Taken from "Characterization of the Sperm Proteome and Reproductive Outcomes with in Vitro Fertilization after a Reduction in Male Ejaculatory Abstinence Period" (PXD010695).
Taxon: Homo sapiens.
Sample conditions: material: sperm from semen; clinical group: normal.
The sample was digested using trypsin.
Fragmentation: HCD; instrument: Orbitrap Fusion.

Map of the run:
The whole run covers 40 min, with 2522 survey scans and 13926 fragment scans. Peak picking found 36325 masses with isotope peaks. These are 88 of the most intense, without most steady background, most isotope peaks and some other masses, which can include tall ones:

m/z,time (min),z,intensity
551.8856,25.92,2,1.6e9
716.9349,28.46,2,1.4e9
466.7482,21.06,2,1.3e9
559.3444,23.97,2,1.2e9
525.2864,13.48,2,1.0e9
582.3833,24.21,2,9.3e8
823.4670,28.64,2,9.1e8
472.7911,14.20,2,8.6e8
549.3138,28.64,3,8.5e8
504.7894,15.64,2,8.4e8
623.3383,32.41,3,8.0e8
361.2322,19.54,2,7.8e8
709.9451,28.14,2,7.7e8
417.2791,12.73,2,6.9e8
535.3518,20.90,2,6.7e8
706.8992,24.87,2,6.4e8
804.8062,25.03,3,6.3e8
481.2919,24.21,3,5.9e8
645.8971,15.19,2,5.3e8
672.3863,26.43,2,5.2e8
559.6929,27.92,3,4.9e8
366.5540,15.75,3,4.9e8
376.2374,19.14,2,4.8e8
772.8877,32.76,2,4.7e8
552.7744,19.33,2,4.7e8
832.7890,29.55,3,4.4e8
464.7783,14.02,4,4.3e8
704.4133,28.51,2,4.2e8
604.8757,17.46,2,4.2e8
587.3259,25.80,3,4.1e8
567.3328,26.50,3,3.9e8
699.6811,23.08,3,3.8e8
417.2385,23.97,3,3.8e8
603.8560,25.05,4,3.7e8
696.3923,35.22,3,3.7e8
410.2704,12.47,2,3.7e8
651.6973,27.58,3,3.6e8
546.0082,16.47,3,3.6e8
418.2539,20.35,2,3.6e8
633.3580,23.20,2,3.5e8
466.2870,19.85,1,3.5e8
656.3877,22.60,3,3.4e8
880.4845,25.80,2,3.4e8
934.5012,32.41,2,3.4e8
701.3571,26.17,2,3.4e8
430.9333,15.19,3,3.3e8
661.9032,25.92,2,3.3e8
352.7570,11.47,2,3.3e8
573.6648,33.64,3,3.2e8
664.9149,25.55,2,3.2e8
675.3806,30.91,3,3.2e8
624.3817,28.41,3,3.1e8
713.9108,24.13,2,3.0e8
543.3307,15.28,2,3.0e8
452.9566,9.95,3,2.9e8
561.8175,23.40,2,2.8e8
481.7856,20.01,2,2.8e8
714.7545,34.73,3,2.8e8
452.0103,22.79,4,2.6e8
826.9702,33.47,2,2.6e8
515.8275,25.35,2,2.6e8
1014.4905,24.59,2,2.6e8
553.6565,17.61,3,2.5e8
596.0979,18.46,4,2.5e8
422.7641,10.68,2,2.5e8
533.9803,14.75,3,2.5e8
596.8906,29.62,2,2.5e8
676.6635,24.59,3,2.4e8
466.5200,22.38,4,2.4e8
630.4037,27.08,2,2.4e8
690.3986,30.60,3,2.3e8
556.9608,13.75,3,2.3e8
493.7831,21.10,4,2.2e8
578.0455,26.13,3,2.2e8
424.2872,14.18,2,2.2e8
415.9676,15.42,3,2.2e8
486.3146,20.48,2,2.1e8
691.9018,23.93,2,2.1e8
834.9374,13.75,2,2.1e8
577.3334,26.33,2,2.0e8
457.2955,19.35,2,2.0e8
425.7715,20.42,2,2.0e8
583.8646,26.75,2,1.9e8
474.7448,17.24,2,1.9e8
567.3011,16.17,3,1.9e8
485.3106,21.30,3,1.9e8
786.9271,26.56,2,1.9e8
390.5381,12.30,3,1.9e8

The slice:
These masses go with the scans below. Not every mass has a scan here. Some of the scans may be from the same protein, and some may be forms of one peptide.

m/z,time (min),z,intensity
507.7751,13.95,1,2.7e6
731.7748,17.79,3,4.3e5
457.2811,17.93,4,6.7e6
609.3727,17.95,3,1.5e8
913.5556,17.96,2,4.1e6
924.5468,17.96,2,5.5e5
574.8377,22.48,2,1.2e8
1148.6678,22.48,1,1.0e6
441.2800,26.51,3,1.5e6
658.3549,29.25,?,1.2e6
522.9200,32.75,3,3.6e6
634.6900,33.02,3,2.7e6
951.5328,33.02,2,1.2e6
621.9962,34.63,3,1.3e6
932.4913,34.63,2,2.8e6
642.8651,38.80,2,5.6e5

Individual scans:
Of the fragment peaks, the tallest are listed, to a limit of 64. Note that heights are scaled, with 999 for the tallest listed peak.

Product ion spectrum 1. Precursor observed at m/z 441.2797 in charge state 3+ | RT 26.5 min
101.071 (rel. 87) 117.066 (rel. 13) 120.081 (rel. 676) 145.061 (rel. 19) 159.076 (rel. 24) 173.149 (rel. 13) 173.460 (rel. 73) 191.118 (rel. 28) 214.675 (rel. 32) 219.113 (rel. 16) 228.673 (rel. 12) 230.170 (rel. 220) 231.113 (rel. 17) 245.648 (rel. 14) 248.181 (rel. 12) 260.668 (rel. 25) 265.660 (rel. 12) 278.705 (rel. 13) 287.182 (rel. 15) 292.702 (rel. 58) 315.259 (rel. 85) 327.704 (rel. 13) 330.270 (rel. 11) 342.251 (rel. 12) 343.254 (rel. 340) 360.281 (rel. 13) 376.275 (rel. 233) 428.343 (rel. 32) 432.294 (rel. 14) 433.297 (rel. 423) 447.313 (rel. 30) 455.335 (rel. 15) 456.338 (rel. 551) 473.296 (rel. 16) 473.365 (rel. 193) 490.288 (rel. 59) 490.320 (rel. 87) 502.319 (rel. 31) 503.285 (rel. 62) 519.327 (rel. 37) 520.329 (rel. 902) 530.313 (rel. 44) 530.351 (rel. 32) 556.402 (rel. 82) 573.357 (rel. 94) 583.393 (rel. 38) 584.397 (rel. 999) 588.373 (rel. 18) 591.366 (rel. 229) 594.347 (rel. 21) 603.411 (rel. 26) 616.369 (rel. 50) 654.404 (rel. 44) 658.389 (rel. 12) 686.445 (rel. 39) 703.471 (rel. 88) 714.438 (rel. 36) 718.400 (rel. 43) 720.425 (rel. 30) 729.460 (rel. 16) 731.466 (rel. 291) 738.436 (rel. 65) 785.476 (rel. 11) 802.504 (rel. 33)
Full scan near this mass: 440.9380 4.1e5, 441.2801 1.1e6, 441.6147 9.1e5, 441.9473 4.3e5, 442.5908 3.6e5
First choice: [TMT6plex]-IIQFASGK[TMT6plex]
Certainty: near certain
Fragment annotation:
| m/z | ion |
|---|---|
| 101.071 | imm. Q |
| 117.066 | internal SG-CO |
| 120.081 | imm. F |
| 145.061 | internal SG |
| 159.076 | internal AS |
| 191.118 | internal FA-CO |
| 219.113 | internal FA |
| 230.170 | whole tag |
| 260.668 | y3++ |
| 287.182 | y4-H2O++ |
| 315.259 | a1 |
| 343.254 | b1 |
| 376.275 | y1 |
| 428.343 | a2 |
| 433.297 | y2 |
| 456.338 | b2 |
| 490.288 | y7++ |
| 502.319 | y3-H2O |
| 520.329 | y3 |
| 556.402 | a3 |
| 573.357 | y4-H2O |
| 584.397 | b3 |
| 591.366 | y4 |
| 703.471 | a4 |
| 714.438 | b4-NH3 |
| 720.425 | y5-H2O |
| 731.466 | b4 |
| 738.436 | y5 |
| 785.476 | b5-NH3 |
| 802.504 | b5 |

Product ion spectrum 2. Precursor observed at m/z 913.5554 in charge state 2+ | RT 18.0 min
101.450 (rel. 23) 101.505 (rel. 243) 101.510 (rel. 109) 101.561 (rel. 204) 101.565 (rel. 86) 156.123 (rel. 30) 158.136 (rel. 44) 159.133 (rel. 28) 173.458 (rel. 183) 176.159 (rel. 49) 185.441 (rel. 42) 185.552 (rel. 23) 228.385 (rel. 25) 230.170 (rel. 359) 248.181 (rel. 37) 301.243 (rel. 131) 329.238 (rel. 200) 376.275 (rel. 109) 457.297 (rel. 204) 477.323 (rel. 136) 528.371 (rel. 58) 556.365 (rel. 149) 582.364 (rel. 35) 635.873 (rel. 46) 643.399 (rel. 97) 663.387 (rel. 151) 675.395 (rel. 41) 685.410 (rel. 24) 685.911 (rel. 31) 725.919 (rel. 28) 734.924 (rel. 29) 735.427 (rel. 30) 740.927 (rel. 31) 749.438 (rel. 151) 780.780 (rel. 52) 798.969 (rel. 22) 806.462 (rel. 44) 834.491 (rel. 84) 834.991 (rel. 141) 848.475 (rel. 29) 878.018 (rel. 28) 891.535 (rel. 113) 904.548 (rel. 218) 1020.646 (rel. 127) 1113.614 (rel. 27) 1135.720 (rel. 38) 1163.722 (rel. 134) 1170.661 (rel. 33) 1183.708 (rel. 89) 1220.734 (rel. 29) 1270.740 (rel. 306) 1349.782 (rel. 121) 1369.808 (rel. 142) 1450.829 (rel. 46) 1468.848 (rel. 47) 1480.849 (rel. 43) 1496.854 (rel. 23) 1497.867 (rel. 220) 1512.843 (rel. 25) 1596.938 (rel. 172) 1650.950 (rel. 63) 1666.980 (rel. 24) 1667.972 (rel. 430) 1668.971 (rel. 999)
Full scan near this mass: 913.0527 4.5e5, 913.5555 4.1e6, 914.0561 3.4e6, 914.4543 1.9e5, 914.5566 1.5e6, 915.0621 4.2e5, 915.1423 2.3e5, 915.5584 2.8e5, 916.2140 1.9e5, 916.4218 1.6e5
First choice: [TMT6plex]-VQVSYK[TMT6plex]GETK[TMT6plex]
Certainty: near certain
Fragment annotation:
| m/z | ion |
|---|---|
| 230.170 | whole tag |
| 301.243 | a1 |
| 329.238 | b1 |
| 376.275 | y1 |
| 457.297 | b2 |
| 477.323 | y2 |
| 528.371 | a3 |
| 556.365 | b3 |
| 582.364 | b6++ |
| 635.873 | y7++ |
| 643.399 | b4 |
| 663.387 | y4 |
| 675.395 | b8++ |
| 685.410 | y8++ |
| 685.911 | y8++ isotope |
| 725.919 | b9++ |
| 740.927 | y9-NH3++ |
| 749.438 | y9++ |
| 806.462 | b5 |
| 904.548 | precursor-H2O++ |
| 1020.646 | y5 |
| 1135.720 | a6 |
| 1163.722 | b6 |
| 1183.708 | y6 |
| 1220.734 | b7 |
| 1270.740 | y7 |
| 1349.782 | b8 |
| 1369.808 | y8 |
| 1450.829 | b9 |
| 1480.849 | y9-NH3 |
| 1497.867 | y9 |

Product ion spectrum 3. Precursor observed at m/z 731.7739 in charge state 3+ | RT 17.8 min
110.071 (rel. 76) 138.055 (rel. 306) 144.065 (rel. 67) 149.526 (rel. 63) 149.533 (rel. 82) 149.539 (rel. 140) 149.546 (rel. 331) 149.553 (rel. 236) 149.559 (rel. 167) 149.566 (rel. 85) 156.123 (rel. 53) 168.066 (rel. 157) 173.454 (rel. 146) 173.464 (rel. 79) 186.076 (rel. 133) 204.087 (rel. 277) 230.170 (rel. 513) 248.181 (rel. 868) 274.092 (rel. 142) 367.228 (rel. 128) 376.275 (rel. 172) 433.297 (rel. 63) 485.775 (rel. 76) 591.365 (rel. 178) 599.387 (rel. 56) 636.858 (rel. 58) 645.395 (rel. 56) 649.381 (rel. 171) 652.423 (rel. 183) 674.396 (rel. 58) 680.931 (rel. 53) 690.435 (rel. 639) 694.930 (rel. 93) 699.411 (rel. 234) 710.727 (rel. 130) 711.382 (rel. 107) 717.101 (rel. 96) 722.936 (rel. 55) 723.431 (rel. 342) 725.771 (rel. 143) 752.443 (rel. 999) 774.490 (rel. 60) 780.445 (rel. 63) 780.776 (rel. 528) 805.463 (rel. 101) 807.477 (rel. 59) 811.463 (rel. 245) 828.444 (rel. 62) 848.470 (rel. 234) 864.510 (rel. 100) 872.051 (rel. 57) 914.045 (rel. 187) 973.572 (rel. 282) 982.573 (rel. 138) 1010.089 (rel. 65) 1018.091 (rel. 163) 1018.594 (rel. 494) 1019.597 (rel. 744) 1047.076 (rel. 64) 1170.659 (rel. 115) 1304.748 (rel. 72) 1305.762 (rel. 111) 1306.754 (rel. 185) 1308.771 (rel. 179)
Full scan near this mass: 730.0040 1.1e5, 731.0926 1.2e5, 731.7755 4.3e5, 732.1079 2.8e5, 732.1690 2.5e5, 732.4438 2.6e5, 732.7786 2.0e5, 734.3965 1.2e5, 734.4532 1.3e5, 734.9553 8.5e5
First choice: unidentified

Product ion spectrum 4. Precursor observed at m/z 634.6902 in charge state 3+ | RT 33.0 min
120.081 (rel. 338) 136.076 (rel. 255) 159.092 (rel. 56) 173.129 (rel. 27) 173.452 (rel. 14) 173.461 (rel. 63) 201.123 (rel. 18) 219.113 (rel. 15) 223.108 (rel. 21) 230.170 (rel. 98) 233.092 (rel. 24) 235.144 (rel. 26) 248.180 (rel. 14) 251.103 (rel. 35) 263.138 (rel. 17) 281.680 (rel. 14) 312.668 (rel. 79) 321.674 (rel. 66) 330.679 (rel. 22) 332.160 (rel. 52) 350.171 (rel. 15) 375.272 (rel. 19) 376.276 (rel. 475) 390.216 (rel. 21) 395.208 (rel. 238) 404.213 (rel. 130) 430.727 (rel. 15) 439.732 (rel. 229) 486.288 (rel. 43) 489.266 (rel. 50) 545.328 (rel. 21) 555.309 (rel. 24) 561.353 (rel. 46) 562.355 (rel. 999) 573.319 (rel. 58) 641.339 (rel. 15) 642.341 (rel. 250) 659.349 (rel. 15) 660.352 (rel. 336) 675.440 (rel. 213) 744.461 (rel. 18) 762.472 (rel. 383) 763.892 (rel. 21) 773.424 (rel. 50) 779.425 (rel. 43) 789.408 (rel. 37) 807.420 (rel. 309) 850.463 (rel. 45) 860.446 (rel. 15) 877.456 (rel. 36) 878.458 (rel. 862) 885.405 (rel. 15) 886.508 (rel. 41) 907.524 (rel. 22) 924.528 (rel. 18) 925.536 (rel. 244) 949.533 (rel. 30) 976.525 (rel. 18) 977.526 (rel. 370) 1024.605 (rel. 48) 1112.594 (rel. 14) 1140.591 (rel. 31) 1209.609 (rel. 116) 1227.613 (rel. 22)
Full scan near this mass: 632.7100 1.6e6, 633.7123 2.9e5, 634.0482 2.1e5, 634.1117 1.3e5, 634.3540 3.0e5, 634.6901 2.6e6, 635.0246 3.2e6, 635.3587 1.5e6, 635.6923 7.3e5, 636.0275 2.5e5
First choice: [TMT6plex]-AGGASSFAVYSLWK[TMT6plex]
Certainty: near certain
Fragment annotation:
| m/z | ion |
|---|---|
| 120.081 | imm. F |
| 136.076 | imm. Y |
| 159.092 | imm. W |
| 173.129 | internal SL-CO |
| 201.123 | internal SL |
| 219.113 | internal FA |
| 223.108 | internal YS-CO |
| 230.170 | whole tag |
| 233.092 | internal YS-H2O |
| 235.144 | internal VY-CO |
| 251.103 | internal YS |
| 263.138 | internal VY |
| 281.680 | y2++ |
| 332.160 | internal VYS-H2O |
| 350.171 | internal VYS |
| 376.276 | y1 |
| 486.288 | b4 |
| 545.328 | y2-NH3 |
| 555.309 | b5-H2O |
| 562.355 | y2 |
| 573.319 | b5 |
| 642.341 | b6-H2O |
| 660.352 | b6 |
| 675.440 | y3 |
| 744.461 | y4-H2O |
| 762.472 | y4 |
| 779.425 | a7 |
| 789.408 | b7-H2O |
| 807.420 | b7 |
| 850.463 | a8 |
| 860.446 | b8-H2O |
| 878.458 | b8 |
| 907.524 | y5-H2O |
| 925.536 | y5 |
| 949.533 | a9 |
| 977.526 | b9 |
| 1024.605 | y6 |
| 1112.594 | a10 |
| 1140.591 | b10 |
| 1209.609 | b11-H2O |
| 1227.613 | b11 |

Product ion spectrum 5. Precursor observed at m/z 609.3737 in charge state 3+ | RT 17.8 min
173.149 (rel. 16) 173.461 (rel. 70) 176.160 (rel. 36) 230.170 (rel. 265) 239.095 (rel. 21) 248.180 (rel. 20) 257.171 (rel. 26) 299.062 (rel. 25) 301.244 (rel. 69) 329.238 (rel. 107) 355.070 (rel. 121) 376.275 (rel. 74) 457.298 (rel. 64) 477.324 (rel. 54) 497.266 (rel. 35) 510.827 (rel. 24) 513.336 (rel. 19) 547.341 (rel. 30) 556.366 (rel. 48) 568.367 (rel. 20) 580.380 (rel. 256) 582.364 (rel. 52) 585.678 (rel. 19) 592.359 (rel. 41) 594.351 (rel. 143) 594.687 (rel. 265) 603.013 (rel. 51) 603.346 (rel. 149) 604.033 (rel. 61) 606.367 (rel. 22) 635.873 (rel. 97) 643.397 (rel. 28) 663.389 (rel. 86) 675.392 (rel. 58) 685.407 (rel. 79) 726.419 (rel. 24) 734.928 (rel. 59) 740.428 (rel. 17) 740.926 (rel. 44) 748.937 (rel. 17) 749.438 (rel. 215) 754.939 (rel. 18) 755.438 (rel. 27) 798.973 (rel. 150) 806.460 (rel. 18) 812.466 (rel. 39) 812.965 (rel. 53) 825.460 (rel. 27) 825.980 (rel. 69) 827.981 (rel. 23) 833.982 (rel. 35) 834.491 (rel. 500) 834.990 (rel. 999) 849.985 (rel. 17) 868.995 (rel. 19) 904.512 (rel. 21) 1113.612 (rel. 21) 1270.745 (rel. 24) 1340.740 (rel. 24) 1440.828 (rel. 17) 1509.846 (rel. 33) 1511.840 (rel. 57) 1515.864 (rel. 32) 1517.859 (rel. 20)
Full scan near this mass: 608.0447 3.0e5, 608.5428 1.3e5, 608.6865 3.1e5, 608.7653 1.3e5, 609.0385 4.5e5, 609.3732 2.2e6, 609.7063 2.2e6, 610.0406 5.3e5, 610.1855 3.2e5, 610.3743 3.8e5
Same neutral mass as scan 2, in a different charge state and at about the same time. The peaks in common include scan 2's b8++, y1, y2, y4, y7, y7++, y8++ and y9++.
First choice: [TMT6plex]-VQVSYK[TMT6plex]GETK[TMT6plex]
Certainty: near certain
Fragment annotation:
| m/z | ion |
|---|---|
| 230.170 | whole tag |
| 301.244 | a1 |
| 329.238 | b1 |
| 376.275 | y1 |
| 457.298 | b2 |
| 477.324 | y2 |
| 510.827 | y5++ |
| 556.366 | b3 |
| 582.364 | b6++ |
| 592.359 | y6++ |
| 606.367 | y3 |
| 635.873 | y7++ |
| 643.397 | b4 |
| 663.389 | y4 |
| 675.392 | b8++ |
| 685.407 | y8++ |
| 740.428 | y9-H2O++ |
| 740.926 | y9-NH3++ |
| 749.438 | y9++ |
| 806.460 | b5 |
| 1270.745 | y7 |

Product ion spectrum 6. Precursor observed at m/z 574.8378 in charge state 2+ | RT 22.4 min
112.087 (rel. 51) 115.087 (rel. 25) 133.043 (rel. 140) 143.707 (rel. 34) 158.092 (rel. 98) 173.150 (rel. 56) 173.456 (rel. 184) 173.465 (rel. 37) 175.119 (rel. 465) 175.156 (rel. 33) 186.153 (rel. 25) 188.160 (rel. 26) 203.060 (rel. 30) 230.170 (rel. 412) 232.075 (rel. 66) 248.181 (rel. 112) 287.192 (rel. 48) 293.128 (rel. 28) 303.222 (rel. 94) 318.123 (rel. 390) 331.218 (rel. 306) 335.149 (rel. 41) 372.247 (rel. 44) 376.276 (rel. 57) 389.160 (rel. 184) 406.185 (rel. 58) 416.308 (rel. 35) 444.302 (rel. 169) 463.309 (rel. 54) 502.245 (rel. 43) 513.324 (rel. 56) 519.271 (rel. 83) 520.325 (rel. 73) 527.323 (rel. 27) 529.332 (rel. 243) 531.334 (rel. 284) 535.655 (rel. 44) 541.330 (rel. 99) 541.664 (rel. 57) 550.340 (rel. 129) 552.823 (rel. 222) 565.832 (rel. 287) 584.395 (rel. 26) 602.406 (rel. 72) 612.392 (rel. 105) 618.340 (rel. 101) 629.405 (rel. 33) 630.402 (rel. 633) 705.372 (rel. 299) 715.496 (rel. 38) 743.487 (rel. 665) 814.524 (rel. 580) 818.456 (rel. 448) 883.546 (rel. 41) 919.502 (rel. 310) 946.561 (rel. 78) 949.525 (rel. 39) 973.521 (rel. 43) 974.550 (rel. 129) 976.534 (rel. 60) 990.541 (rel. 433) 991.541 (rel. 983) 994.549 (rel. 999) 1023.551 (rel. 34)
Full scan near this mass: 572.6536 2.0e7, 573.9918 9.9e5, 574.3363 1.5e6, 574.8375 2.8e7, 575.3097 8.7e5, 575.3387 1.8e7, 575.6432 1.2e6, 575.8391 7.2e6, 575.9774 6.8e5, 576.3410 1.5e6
First choice: [TMT6plex]-TLSVLAC[Carbamidomethyl]R
Certainty: near certain
Fragment annotation:
| m/z | ion |
|---|---|
| 112.087 | imm. R-NH3 |
| 133.043 | imm. C(cam) |
| 158.092 | y1-NH3 |
| 175.119 | y1 |
| 230.170 | whole tag |
| 232.075 | internal AC[Carbamidomethyl] |
| 303.222 | a1 |
| 318.123 | y2-NH3 |
| 331.218 | b1 |
| 335.149 | y2 |
| 389.160 | y3-NH3 |
| 406.185 | y3 |
| 416.308 | a2 |
| 444.302 | b2 |
| 502.245 | y4-NH3 |
| 513.324 | b3-H2O |
| 519.271 | y4 |
| 531.334 | b3 |
| 565.832 | precursor-H2O++ |
| 602.406 | a4 |
| 612.392 | b4-H2O |
| 618.340 | y5 |
| 630.402 | b4 |
| 705.372 | y6 |
| 715.496 | a5 |
| 743.487 | b5 |
| 814.524 | b6 |
| 818.456 | y7 |
| 946.561 | a7 |
| 974.550 | b7 |

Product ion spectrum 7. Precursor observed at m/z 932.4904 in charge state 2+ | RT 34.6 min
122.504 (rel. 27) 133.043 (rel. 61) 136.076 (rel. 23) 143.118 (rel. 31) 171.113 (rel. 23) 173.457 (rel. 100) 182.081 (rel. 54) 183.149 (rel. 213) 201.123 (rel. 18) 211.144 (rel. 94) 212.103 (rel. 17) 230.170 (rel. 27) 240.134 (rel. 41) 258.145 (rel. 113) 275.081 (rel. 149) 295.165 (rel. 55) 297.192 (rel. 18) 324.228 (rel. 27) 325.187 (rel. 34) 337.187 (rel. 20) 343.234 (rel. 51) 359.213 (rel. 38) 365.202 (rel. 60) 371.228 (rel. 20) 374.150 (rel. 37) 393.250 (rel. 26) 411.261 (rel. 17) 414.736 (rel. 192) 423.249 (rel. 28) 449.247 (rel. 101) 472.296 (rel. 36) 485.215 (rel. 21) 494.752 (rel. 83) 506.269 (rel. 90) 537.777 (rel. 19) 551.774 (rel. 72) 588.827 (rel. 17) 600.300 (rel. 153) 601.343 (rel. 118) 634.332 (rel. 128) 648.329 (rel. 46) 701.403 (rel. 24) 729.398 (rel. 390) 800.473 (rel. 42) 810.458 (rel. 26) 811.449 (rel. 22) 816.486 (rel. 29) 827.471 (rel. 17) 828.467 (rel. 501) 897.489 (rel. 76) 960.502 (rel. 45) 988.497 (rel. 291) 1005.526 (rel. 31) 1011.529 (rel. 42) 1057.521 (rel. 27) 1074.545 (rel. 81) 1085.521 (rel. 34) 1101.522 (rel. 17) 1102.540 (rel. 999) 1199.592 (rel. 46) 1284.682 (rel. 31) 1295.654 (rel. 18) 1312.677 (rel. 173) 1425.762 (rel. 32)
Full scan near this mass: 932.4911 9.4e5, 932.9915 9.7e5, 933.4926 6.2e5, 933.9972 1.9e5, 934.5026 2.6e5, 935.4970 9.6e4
First choice: [TMT6plex]-ELEQVC[Carbamidomethyl]NPIISGLY
Certainty: near certain
Fragment annotation:
| m/z | ion |
|---|---|
| 133.043 | imm. C(cam) |
| 136.076 | imm. Y |
| 143.118 | internal GL-CO |
| 171.113 | internal GL |
| 182.081 | y1 |
| 183.149 | internal PI-CO |
| 201.123 | internal IS |
| 211.144 | internal PI |
| 212.103 | internal NP |
| 230.170 | whole tag |
| 240.134 | internal ISG-H2O |
| 258.145 | internal ISG |
| 275.081 | internal C[Carbamidomethyl]N |
| 295.165 | y2 |
| 324.228 | internal PII |
| 325.187 | internal NPI |
| 359.213 | b1 |
| 371.228 | internal IISG |
| 374.150 | internal VC[Carbamidomethyl]N |
| 411.261 | internal PIIS |
| 472.296 | b2 |
| 485.215 | internal C[Carbamidomethyl]NPI |
| 601.343 | b3 |
| 701.403 | a4 |
| 729.398 | b4 |
| 800.473 | a5 |
| 810.458 | b5-H2O |
| 828.467 | b5 |
| 960.502 | a6 |
| 988.497 | b6 |
| 1074.545 | a7 |
| 1085.521 | b7-NH3 |
| 1102.540 | b7 |
| 1199.592 | b8 |
| 1284.682 | a9 |
| 1295.654 | b9-NH3 |
| 1312.677 | b9 |
| 1425.762 | b10 |

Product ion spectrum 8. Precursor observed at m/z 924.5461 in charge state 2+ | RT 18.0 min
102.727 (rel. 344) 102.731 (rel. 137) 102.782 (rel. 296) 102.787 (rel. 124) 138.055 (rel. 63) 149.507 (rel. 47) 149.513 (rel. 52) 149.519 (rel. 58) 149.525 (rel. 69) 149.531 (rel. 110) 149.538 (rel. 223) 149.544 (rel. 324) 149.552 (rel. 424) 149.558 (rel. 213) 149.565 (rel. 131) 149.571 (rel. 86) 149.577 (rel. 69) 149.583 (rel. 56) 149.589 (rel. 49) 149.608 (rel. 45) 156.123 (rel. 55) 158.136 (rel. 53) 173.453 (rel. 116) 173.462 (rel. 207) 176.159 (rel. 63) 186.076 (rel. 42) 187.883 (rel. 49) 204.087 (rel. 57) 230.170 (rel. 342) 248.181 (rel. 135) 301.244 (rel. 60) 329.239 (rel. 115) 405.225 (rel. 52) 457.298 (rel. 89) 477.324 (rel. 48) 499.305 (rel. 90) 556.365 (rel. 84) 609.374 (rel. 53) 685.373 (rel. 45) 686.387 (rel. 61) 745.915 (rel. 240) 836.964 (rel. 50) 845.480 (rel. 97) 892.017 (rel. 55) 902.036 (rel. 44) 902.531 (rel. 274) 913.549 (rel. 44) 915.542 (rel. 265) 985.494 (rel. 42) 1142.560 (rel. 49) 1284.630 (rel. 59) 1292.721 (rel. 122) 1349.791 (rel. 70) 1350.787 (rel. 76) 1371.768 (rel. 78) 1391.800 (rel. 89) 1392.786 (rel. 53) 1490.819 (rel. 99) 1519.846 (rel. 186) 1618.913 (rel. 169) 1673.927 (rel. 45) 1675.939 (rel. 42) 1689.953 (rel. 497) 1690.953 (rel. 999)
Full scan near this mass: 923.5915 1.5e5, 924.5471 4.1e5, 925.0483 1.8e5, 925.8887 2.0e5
First choice: [TMT6plex]-VQVSYK[TMT6plex]GETK[TMT6plex] with a sodium ion in place of a proton (+21.982 Da); the site is not settled
Certainty: toss-up
Fragment annotation:
| m/z | ion |
|---|---|
| 230.170 | whole tag |
| 301.244 | a1 |
| 329.239 | b1 |
| 457.298 | b2 |
| 477.324 | y2 |
| 556.365 | b3 |
| 685.373 | y4 |
| 686.387 | b8++ |
| 915.542 | precursor-H2O++ |
| 1292.721 | y7 |
| 1371.768 | b8 |
| 1391.800 | y8 |
| 1519.846 | y9 |

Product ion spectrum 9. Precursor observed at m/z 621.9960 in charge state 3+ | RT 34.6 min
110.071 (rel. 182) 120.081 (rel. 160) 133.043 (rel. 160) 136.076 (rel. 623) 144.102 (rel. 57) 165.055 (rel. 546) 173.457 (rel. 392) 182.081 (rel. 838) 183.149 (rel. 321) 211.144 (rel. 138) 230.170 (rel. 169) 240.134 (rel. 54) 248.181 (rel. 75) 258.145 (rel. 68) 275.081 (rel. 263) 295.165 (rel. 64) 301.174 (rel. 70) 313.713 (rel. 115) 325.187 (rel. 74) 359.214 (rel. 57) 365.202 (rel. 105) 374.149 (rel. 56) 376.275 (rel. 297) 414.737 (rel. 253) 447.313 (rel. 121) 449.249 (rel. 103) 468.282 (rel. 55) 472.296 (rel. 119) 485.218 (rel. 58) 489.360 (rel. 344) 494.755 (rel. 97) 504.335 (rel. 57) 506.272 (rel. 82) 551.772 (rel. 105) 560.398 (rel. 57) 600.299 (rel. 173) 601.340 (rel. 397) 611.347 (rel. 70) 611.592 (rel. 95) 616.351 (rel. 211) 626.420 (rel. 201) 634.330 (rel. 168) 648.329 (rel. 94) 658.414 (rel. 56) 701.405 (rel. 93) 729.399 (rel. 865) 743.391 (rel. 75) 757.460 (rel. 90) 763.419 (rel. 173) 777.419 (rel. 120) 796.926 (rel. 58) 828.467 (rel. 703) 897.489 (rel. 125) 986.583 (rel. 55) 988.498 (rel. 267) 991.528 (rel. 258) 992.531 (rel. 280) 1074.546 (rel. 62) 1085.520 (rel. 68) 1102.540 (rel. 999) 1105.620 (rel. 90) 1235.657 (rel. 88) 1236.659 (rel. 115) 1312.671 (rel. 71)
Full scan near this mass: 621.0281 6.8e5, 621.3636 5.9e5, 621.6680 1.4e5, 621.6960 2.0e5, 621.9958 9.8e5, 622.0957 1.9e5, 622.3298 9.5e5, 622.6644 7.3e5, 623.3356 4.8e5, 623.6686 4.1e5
Same neutral mass as scan 7, at another charge and at about the same time. Shared peaks include scan 7's b3, b4, b5, b6, b7, b9, y1 and y2.
First choice: [TMT6plex]-ELEQVC[Carbamidomethyl]NPIISGLY
Certainty: near certain
Fragment annotation:
| m/z | ion |
|---|---|
| 133.043 | imm. C(cam) |
| 136.076 | imm. Y |
| 182.081 | y1 |
| 183.149 | internal PI-CO |
| 211.144 | internal PI |
| 230.170 | whole tag |
| 240.134 | internal ISG-H2O |
| 258.145 | internal ISG |
| 275.081 | internal C[Carbamidomethyl]N |
| 295.165 | y2 |
| 325.187 | internal NPI |
| 359.214 | b1 |
| 374.149 | internal VC[Carbamidomethyl]N |
| 468.282 | internal PIISG |
| 472.296 | b2 |
| 485.218 | internal C[Carbamidomethyl]NPI |
| 601.340 | b3 |
| 701.405 | a4 |
| 729.399 | b4 |
| 828.467 | b5 |
| 988.498 | b6 |
| 1074.546 | a7 |
| 1085.520 | b7-NH3 |
| 1102.540 | b7 |
| 1312.671 | b9 |

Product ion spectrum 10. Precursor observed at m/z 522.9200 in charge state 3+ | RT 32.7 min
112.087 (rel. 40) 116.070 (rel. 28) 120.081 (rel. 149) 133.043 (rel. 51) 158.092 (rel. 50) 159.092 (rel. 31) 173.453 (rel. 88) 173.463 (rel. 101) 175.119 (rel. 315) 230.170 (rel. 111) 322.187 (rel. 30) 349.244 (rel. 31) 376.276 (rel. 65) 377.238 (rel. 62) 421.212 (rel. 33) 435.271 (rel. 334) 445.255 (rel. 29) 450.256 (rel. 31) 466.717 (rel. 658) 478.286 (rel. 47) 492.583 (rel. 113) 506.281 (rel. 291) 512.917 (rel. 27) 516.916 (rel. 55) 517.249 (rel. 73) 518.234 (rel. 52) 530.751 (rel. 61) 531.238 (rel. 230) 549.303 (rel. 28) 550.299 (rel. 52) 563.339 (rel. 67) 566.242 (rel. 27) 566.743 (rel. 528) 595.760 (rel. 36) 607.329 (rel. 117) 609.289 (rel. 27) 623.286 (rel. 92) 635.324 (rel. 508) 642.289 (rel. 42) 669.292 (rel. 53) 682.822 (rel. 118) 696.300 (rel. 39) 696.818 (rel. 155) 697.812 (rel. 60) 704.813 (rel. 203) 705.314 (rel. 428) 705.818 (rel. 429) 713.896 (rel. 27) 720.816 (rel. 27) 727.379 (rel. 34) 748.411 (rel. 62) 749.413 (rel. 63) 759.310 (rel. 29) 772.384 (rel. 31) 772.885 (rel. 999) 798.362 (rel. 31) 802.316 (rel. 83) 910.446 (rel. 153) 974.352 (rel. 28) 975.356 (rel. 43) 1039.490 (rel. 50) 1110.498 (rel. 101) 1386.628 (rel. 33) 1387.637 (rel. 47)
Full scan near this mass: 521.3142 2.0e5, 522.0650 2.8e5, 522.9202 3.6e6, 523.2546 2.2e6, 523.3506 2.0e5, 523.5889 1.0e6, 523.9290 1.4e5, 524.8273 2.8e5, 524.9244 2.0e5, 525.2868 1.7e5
First choice: no peptide assigned

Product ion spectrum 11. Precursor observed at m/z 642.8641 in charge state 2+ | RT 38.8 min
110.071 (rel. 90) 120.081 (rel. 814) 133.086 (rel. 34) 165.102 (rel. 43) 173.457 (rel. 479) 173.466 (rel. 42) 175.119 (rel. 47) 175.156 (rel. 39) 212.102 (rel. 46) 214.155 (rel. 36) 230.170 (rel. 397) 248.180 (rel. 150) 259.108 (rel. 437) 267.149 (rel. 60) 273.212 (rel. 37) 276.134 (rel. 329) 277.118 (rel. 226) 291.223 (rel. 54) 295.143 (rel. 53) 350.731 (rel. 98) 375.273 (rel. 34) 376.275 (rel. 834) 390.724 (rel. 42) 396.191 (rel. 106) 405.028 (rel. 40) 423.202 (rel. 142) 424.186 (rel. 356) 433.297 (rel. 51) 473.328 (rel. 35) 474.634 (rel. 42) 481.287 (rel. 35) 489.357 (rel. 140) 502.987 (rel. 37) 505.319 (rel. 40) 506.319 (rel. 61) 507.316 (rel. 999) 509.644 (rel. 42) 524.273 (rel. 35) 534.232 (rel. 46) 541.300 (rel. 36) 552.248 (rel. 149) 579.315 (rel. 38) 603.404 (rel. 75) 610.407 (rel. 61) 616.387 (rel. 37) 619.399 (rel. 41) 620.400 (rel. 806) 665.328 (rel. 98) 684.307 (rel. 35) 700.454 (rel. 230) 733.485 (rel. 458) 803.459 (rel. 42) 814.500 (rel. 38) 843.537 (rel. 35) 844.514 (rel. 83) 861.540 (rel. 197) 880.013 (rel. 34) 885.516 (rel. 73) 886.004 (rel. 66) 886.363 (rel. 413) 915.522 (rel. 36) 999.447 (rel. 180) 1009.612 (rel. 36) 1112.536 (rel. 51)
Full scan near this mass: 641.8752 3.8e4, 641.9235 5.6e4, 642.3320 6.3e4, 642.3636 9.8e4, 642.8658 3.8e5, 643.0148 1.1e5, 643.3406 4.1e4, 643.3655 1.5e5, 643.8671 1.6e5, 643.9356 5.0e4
First choice: [Acetyl]-SFFQLLMK[TMT6plex]
Certainty: near certain
Fragment annotation:
| m/z | ion |
|---|---|
| 120.081 | imm. F |
| 230.170 | whole tag |
| 259.108 | b2-H2O |
| 267.149 | internal FF-CO |
| 276.134 | internal FQ |
| 277.118 | b2 |
| 295.143 | internal FF |
| 376.275 | y1 |
| 396.191 | a3 |
| 423.202 | internal FFQ |
| 424.186 | b3 |
| 507.316 | y2 |
| 534.232 | b4-H2O |
| 552.248 | b4 |
| 620.400 | y3 |
| 665.328 | b5 |
| 733.485 | y4 |
| 844.514 | y5-NH3 |
| 861.540 | y5 |
Probably mixed in: [TMT6plex]-MYC[Carbamidomethyl]SDLLNPNLK[TMT6plex] (3+, m/z 642.68): y2 489.357, b2 524.273, y3 603.404, b3 684.307, y4 700.454, y5 814.500, b5 886.363, b6 999.447, b7 1112.536

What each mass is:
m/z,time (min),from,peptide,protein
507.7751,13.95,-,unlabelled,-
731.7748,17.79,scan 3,unlabelled,-
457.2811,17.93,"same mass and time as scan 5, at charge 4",[TMT6plex]-VQVSYK[TMT6plex]GETK[TMT6plex],HSPA1A
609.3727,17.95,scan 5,[TMT6plex]-VQVSYK[TMT6plex]GETK[TMT6plex],HSPA1A
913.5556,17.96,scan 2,[TMT6plex]-VQVSYK[TMT6plex]GETK[TMT6plex],HSPA1A
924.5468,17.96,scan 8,[TMT6plex]-VQVSYK[TMT6plex]GETK[TMT6plex] with a sodium ion in place of a proton (+21.982 Da); the site is not settled (only a guess),"HSPA1A, if the peptide is right"
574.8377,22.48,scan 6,[TMT6plex]-TLSVLAC[Carbamidomethyl]R,PCYT2
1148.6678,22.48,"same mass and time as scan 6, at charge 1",[TMT6plex]-TLSVLAC[Carbamidomethyl]R,PCYT2
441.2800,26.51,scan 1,[TMT6plex]-IIQFASGK[TMT6plex],PCYT2
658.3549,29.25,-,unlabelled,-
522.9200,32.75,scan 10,unlabelled,-
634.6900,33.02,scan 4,[TMT6plex]-AGGASSFAVYSLWK[TMT6plex],NMES1
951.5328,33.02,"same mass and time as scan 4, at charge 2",[TMT6plex]-AGGASSFAVYSLWK[TMT6plex],NMES1
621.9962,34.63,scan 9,[TMT6plex]-ELEQVC[Carbamidomethyl]NPIISGLY,HSPA1A
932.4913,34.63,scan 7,[TMT6plex]-ELEQVC[Carbamidomethyl]NPIISGLY,HSPA1A
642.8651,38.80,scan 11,[Acetyl]-SFFQLLMK[TMT6plex],NMES1

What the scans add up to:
- Scans 1 and 6: 2 peptides of Ethanolamine-phosphate cytidylyltransferase (PCYT2, Q99447). These scans cover residues 200-207 and 272-279 of its 389 residues.
- Scans 2, 5, 7 and 9: 2 peptides of Heat shock 70 kDa protein 1A (HSPA1A, P0DMV8). These scans cover residues 103-112 and 598-611 of its 641 residues. Scan 8 may belong here too.
- Scans 4 and 11: 2 peptides of Normal mucosa of esophagus-specific gene 1 protein (NMES1, Q9C002). These scans cover residues 2-9 and 24-37 of its 83 residues.